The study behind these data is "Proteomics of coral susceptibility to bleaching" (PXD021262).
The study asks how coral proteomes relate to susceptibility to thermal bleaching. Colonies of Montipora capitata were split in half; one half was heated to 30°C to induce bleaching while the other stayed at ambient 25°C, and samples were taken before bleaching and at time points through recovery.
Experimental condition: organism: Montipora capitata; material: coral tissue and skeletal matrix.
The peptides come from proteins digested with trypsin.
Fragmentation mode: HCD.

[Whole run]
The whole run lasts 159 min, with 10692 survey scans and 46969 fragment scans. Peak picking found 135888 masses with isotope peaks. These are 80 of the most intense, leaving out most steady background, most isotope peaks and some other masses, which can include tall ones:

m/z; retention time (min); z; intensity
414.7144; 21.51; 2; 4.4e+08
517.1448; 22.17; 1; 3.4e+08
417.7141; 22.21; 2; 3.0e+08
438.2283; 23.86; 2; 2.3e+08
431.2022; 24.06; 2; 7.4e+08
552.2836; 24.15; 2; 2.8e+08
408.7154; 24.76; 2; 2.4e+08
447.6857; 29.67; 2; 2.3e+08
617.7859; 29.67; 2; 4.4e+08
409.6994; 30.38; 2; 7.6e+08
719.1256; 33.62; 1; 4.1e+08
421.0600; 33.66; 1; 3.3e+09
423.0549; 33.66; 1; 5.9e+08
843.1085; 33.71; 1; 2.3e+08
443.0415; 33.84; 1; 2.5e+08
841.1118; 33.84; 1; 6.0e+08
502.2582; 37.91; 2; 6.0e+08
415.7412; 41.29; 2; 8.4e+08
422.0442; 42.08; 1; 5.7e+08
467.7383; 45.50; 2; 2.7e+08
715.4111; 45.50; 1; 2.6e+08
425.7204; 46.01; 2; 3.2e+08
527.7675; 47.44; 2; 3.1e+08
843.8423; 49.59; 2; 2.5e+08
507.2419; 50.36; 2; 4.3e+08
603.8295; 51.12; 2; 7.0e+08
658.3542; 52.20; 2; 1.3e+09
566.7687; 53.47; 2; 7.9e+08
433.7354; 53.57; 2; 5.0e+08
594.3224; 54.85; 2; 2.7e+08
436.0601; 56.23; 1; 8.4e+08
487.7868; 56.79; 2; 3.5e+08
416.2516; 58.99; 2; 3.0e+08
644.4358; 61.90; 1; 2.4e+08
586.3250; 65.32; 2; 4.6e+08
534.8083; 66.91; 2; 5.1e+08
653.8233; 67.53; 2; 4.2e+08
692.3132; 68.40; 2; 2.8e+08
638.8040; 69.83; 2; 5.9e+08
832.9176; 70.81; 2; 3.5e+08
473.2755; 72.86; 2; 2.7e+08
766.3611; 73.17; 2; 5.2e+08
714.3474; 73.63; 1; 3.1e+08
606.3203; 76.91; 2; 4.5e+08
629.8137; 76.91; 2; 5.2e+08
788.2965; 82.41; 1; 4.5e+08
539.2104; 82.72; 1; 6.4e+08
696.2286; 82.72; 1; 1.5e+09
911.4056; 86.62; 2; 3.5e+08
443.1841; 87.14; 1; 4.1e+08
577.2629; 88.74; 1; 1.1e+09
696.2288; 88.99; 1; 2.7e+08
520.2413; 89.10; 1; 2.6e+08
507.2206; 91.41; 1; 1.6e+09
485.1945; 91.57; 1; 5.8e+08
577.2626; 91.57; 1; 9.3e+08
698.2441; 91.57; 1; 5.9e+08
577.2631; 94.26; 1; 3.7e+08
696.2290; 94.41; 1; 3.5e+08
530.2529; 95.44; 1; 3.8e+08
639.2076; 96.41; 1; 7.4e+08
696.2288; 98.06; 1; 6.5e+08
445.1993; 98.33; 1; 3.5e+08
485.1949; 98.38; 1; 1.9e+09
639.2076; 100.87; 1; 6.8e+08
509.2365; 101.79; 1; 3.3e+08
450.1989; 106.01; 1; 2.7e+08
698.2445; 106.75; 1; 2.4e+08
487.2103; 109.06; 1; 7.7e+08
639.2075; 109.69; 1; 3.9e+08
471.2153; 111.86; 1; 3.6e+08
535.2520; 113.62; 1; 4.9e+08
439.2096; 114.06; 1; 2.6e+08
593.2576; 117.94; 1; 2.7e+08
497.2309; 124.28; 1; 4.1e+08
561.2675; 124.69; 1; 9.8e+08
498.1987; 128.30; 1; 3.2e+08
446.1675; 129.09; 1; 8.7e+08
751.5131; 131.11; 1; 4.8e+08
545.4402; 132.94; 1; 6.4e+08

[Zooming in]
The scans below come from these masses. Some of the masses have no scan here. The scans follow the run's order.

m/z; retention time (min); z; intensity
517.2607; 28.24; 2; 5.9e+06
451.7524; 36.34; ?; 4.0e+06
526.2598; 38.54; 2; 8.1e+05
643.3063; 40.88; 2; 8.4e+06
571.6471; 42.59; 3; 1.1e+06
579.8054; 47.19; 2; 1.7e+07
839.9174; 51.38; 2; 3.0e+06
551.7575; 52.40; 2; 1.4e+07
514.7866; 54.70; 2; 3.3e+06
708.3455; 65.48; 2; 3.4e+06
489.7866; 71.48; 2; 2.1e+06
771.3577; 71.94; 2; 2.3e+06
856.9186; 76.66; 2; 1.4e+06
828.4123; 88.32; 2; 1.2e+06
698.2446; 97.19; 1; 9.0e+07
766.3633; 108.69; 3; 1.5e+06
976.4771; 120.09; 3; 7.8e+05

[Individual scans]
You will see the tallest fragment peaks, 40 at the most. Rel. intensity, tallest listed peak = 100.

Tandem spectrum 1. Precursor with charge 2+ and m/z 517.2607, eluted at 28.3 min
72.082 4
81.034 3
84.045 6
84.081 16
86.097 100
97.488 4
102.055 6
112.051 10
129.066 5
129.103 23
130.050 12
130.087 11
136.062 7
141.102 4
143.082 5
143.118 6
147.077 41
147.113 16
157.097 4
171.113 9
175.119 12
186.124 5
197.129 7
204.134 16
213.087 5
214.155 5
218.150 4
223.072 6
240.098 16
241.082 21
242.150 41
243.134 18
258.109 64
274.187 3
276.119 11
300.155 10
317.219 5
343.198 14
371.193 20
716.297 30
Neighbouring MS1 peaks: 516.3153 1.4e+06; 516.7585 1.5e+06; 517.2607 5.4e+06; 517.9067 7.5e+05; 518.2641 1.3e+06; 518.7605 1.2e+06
Fragment annotation: nothing assigned
Top hit: no confident match

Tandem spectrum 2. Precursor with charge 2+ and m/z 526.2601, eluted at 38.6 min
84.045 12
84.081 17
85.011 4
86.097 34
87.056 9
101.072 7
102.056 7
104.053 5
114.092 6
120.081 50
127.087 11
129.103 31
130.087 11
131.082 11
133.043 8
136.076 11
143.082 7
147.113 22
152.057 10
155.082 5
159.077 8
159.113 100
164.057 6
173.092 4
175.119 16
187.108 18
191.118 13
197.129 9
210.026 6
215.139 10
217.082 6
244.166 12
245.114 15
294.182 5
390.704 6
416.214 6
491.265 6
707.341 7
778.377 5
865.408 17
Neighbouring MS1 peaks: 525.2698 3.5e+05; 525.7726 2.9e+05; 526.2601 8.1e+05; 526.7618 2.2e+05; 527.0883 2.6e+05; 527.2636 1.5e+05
Fragment annotation:
mz,ion
84.05,imm. E-H2O
84.08,imm. K-NH3
86.10,imm. L/I
102.06,imm. E
129.10,y1-H2O
130.09,y1-NH3
133.04,imm. C(cam)
147.11,y1
159.11,a2
187.11,b2
491.27,y4
707.34,y6
778.38,y7
865.41,y8
Top hit: SVSASEC[Carbamidomethyl]LAK - very strong, 99%

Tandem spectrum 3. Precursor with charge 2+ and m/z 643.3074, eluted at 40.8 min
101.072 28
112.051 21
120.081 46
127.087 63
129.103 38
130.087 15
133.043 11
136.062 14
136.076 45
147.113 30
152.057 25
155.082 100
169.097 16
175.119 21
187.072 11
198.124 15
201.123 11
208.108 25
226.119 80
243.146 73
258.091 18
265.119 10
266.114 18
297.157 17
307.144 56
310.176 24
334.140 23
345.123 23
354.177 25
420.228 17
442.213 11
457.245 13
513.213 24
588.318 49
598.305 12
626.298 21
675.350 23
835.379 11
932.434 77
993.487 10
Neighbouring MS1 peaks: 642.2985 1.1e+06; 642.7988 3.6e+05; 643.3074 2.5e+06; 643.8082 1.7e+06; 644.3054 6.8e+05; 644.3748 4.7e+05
Fragment annotation: nothing assigned
Top hit: unidentified

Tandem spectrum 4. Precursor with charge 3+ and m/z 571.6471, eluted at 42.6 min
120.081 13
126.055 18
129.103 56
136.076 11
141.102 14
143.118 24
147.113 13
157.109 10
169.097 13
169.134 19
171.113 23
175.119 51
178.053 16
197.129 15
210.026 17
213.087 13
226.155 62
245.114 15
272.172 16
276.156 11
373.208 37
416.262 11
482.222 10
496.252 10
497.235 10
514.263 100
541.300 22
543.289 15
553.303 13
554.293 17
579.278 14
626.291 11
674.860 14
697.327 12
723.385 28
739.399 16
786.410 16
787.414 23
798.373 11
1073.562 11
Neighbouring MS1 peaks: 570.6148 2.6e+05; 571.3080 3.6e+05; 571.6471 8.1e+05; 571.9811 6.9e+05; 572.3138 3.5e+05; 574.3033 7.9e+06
Fragment annotation: nothing assigned
Top hit: no reliable match

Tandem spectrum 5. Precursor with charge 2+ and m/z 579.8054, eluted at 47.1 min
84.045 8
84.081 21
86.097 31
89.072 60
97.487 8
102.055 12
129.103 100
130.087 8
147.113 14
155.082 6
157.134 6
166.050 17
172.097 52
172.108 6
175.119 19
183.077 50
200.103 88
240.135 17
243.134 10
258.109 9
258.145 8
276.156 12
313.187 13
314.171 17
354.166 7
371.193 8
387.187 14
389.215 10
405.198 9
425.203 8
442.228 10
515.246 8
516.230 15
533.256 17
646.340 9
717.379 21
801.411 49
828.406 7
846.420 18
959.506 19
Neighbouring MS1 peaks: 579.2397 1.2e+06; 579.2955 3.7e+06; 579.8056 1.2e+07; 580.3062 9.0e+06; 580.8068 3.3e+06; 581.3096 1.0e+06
Fragment annotation:
mz,ion
84.05,imm. E-H2O
84.08,imm. K-NH3
86.10,imm. L/I
102.06,imm. E
129.10,y1-H2O
130.09,y1-NH3
147.11,y1
172.11,a2
183.08,b2-NH3
200.10,b2
243.13,int LE
258.11,int EQ
258.15,y2-H2O
276.16,y2
313.19,b3
314.17,int LEA
371.19,int QLE
387.19,y3-NH3
425.20,b4-NH3
442.23,b4
515.25,y4-H2O
516.23,y4-NH3
533.26,y4
646.34,y5
717.38,y6
828.41,y7-H2O
846.42,y7
959.51,y8
Top hit: AQLEAIEQEK - strong, 95%

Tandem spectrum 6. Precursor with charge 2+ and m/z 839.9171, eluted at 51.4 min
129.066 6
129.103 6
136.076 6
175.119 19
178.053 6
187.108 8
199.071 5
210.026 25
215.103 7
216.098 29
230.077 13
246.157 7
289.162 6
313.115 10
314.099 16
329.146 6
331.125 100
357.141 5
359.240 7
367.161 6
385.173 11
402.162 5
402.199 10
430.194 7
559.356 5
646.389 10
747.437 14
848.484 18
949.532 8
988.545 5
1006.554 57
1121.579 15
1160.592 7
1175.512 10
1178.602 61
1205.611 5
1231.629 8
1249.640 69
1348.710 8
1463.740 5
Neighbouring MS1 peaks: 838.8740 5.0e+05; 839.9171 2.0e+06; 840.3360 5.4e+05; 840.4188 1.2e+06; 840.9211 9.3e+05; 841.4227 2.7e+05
Fragment annotation:
mz,ion
129.07,int AG
175.12,y1
187.11,int DV-CO
199.07,b2-NH3
215.10,int DV
216.10,b2
230.08,int ND
246.16,y2
313.12,b3-H2O
314.10,b3-NH3
329.15,int NDV
331.13,b3
359.24,y3
402.20,a4
430.19,b4
559.36,y5
646.39,y6
747.44,y7
848.48,y8
949.53,y9
988.55,y10-H2O
1006.55,y10
1121.58,y11
1160.59,y12-H2O
1178.60,y12
1231.63,y13-H2O
1249.64,y13
1348.71,y14
1463.74,y15
Top hit: TNDVAGDGTTTSTVLAR - very strong, 99%

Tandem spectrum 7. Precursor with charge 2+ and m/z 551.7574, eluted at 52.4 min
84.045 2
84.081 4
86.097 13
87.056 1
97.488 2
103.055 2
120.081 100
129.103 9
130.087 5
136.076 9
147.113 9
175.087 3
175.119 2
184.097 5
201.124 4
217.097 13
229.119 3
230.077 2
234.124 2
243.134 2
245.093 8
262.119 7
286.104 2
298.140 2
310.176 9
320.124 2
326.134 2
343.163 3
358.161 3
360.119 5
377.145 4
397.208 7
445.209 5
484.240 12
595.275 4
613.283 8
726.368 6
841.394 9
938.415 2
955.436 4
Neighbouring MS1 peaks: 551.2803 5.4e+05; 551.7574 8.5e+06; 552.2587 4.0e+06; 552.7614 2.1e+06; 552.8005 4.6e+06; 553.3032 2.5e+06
Fragment annotation:
mz,ion
84.05,imm. E-H2O
84.08,imm. K-NH3
86.10,imm. L/I
87.06,imm. N
120.08,imm. F
129.10,y1-H2O
130.09,y1-NH3
136.08,imm. Y
147.11,y1
201.12,int DL-CO
229.12,int DL
230.08,int ND
234.12,a2
243.13,int LE
245.09,b2-NH3
262.12,b2
298.14,y5-H2O^2
310.18,y2
343.16,int NDL
358.16,int DLE
360.12,b3-NH3
377.15,b3
397.21,y3
484.24,y4
595.28,y5-H2O
613.28,y5
726.37,y6
841.39,y7
938.42,y8-NH3
955.44,y8
Top hit: FNDLESSYK - very strong, 99%

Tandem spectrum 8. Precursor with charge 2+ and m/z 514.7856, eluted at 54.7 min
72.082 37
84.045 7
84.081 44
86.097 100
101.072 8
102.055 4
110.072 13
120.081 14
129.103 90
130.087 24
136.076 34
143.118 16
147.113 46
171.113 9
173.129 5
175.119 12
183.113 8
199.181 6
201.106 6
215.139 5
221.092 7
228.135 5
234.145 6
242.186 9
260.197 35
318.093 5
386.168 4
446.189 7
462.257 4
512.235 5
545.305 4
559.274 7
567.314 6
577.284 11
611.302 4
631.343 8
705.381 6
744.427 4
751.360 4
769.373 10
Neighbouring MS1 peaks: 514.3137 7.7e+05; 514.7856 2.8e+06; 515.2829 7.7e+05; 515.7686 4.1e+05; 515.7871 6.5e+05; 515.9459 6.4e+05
Fragment annotation:
mz,ion
72.08,imm. V
84.05,a1
84.08,imm. K-NH3
86.10,imm. L/I
101.07,imm. Q
129.10,y1-H2O
130.09,y1-NH3
147.11,y1
183.11,a2
242.19,y2-H2O
260.20,y2
318.09,int DSD
446.19,int KDSD
462.26,y4
559.27,y5-H2O
567.31,b5
577.28,y5
705.38,y6
751.36,b7-H2O
769.37,b7
Top hit: [Gln->pyro-Glu]-QVLKDSDLK - very strong, 99%

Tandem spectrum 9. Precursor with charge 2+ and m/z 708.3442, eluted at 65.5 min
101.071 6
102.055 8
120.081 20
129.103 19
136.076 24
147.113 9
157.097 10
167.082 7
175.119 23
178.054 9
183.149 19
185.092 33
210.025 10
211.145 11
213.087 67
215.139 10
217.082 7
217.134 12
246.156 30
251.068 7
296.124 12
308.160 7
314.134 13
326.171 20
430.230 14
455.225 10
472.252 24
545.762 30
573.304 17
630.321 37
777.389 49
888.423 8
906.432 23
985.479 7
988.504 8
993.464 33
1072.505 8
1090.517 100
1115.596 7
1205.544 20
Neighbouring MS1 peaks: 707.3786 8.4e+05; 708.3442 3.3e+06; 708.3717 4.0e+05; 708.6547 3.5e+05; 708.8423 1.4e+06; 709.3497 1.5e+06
Fragment annotation:
mz,ion
102.06,imm. E
120.08,imm. F
157.10,int PS-CO
167.08,int PS-H2O
175.12,y1
183.15,a2
185.09,int PS
211.15,b2
213.09,int PD
217.08,int SE
246.16,y2
296.12,int PSE-H2O
308.16,b3-H2O
314.13,int PSE
326.17,b3
455.23,y4-NH3
472.25,y4
545.76,y10^2
573.30,y5
630.32,y6
777.39,y7
888.42,y8-H2O
906.43,y8
993.46,y9
1072.51,y10-H2O
1090.52,y10
1205.54,y11
Top hit: LPDPSEFGTPEAR - very strong, 99%

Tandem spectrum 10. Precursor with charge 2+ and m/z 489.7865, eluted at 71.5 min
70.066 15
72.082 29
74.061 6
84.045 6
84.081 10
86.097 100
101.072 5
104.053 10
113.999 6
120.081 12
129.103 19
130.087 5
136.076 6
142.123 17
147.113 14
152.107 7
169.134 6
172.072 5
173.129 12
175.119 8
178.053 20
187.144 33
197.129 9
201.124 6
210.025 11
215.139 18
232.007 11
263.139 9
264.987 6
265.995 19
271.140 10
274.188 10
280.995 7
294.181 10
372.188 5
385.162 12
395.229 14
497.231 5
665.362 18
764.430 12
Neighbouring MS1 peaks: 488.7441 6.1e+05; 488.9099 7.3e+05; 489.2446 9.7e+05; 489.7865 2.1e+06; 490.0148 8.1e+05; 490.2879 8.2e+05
Fragment annotation:
mz,ion
72.08,imm. V
74.06,imm. T
84.08,imm. K-NH3
86.10,imm. L/I
120.08,imm. F
129.10,y1-H2O
130.09,y1-NH3
147.11,y1
172.07,int GN
173.13,int TV-CO
187.14,a2
197.13,b2-H2O
201.12,int TV
215.14,b2
271.14,int VGN
294.18,y2
372.19,int TVGN
395.23,y3
665.36,y6
764.43,y7
Top hit: LTVGNVTFK - very strong, 99%

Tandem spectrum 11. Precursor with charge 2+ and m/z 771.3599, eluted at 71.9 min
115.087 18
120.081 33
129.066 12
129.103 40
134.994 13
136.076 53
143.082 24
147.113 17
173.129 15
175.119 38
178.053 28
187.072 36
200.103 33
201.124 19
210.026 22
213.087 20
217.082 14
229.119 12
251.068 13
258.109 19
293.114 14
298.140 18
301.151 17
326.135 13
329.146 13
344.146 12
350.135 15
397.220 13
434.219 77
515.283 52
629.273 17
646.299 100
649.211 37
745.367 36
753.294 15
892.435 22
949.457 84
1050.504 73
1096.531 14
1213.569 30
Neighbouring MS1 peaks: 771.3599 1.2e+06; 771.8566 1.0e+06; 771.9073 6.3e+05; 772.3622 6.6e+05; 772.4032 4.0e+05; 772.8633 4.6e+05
Fragment annotation:
mz,ion
115.09,a2
120.08,imm. F
129.07,int AG
136.08,imm. Y
143.08,b2
175.12,y1
187.07,int GE
200.10,b3
213.09,int PD
258.11,int AGE
293.11,int EY
301.15,a4
329.15,b4
350.14,int GEY
434.22,y3
629.27,y5-NH3
646.30,y5
745.37,y6
892.44,y7
949.46,y8
1050.50,y9
1213.57,y10
Top hit: AAGEYTGFVPDMQR - very strong, 99%

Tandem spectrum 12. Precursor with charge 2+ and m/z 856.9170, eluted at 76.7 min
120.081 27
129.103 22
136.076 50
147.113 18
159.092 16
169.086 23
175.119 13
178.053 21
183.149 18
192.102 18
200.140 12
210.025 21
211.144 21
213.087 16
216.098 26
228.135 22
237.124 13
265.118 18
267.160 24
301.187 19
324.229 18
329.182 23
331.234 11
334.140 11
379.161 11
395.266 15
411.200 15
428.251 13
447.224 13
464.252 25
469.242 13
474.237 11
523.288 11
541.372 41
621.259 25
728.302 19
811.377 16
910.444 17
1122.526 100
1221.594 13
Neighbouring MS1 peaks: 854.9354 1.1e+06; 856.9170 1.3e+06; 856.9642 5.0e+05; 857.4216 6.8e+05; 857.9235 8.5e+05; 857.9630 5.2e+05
Fragment annotation:
mz,ion
120.08,imm. F
129.10,y1-H2O
136.08,imm. Y
147.11,y1
216.10,int TGG
228.14,int GGL
237.12,a2
265.12,b2
329.18,int TGGL
379.16,b4
474.24,b5-H2O
523.29,y4
728.30,int PDVC[Carbamidomethyl]QQ
811.38,y6
910.44,y7
1122.53,y9
1221.59,y10
Top hit: YTGGLVPDVC[Carbamidomethyl]QQFTK - strong, 90%

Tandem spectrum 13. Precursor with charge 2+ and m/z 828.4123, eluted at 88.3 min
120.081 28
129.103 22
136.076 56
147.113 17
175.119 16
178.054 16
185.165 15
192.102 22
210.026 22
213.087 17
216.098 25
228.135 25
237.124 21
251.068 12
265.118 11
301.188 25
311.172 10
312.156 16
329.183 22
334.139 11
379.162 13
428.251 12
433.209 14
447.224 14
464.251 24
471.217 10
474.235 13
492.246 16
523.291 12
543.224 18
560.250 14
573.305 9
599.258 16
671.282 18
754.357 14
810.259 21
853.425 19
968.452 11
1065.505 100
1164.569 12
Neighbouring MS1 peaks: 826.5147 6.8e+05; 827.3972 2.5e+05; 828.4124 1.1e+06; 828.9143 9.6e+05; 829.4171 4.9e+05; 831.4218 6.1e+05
Against scan 12, the neutral mass is about 57.01 Da lighter. Recurring here: that scan's b2, b4, y1 and y4. Shifted by that mass: that scan's y6 to 754.36, y7 to 853.43, y9 to 1065.51, y10 to 1164.57.
Fragment annotation:
mz,ion
120.08,imm. F
129.10,y1-H2O
136.08,imm. Y
147.11,y1
213.09,int PD
216.10,int TGG
228.14,int GGL
237.12,a2
265.12,b2
312.16,int VPD
329.18,int TGGL
379.16,b4
464.25,a5
474.24,b5-H2O
492.25,b5
523.29,y4
543.22,int PDVCQ
573.31,b6-H2O
671.28,int PDVCQQ
754.36,y6
853.43,y7
968.45,y8
1065.51,y9
1164.57,y10
Top hit: YTGGLVPDVCQQFTK - very strong, 99%

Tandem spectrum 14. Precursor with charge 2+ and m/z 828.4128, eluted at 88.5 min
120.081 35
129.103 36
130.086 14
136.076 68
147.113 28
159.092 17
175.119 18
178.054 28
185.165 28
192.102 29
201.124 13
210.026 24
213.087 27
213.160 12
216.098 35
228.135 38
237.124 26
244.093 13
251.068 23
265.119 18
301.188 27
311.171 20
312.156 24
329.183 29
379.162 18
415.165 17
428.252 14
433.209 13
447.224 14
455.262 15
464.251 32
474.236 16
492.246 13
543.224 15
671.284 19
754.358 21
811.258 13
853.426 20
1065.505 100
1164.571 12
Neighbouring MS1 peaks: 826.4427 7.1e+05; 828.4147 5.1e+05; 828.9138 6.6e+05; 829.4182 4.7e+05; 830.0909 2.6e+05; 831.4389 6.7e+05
Same precursor as scan 13 and at about the same time. The peaks in common include that scan's b2, b4, b5, y1, y6, y7, y9 and y10.
Fragment annotation:
mz,ion
120.08,imm. F
129.10,y1-H2O
130.09,y1-NH3
136.08,imm. Y
147.11,y1
216.10,int TGG
228.14,int GGL
237.12,a2
265.12,b2
312.16,int VPD
329.18,int TGGL
379.16,b4
415.17,int PDVC
464.25,a5
474.24,b5-H2O
492.25,b5
543.22,int PDVCQ
671.28,int PDVCQQ
754.36,y6
853.43,y7
1065.51,y9
1164.57,y10
Top hit: YTGGLVPDVCQQFTK - very strong, 99%

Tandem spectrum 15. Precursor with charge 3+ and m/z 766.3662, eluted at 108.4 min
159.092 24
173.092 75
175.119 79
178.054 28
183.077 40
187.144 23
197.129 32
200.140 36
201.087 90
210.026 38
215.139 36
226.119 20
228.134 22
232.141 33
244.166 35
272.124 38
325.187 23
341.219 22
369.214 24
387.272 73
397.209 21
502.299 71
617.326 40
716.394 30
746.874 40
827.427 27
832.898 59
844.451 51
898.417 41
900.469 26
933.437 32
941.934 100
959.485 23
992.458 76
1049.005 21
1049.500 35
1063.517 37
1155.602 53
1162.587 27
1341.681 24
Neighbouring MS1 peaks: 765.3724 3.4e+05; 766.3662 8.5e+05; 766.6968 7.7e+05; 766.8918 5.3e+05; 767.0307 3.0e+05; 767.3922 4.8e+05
Fragment annotation:
mz,ion
173.09,a2
175.12,y1
183.08,b2-H2O
187.14,int LT-CO
197.13,int LT-H2O
200.14,int QV-CO
201.09,b2
215.14,int LT
228.13,int QV
387.27,y3
397.21,b4-H2O
502.30,y4
617.33,y5
716.39,y6
746.87,y12^2
827.43,y7-NH3
832.90,y14^2
844.45,y7
898.42,y15^2
941.93,y16^2
959.49,y8
992.46,y17^2
1049.01,y18^2
1049.50,y18^2 iso1
Top hit: EALTSMGDRFTEDQVDDVLR - very strong, 99%

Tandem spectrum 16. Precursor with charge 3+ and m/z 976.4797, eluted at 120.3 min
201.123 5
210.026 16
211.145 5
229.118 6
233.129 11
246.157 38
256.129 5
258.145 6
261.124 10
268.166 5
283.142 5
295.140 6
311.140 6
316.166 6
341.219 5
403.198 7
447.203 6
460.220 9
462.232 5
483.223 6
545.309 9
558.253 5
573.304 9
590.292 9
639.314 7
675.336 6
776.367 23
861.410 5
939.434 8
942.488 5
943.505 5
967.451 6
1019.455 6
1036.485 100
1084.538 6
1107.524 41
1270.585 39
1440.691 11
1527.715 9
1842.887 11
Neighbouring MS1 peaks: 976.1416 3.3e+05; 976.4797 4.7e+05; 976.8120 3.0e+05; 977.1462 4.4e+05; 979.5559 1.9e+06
Fragment annotation:
mz,ion
233.13,int PY-CO
246.16,y2
256.13,b3-H2O
258.15,int SGL
261.12,int PY
268.17,int VPA
283.14,int YF-CO
311.14,int YF
316.17,int PAF
403.20,int PAFS
447.20,int PYW
460.22,int PAFSG
462.23,y4
558.25,b7-H2O
573.30,int PAFSGL
590.29,y5
675.34,b8
776.37,y6
939.43,y7
967.45,b10-H2O
1019.46,y8-NH3
1036.49,y8
1084.54,b11
1107.52,y9
1270.59,y10
1440.69,y12
1527.72,y13
1842.89,y16
Top hit: SVSSSAGVYFVPAFSGLYAPYWQTDAR at M+1 - strong, 90%

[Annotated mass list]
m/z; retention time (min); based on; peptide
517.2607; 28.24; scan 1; unknown
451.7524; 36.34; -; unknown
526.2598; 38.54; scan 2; SVSASEC[Carbamidomethyl]LAK
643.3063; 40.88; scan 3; unknown
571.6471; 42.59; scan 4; unknown
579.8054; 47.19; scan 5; AQLEAIEQEK
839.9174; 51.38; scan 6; TNDVAGDGTTTSTVLAR
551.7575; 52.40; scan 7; FNDLESSYK
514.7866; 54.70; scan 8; [Gln->pyro-Glu]-QVLKDSDLK
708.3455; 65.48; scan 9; LPDPSEFGTPEAR
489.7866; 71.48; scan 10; LTVGNVTFK
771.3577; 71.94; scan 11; AAGEYTGFVPDMQR
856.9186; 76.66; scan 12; YTGGLVPDVC[Carbamidomethyl]QQFTK
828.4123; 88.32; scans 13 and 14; YTGGLVPDVCQQFTK
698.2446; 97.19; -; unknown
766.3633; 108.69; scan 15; EALTSMGDRFTEDQVDDVLR
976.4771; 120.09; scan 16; SVSSSAGVYFVPAFSGLYAPYWQTDAR at M+1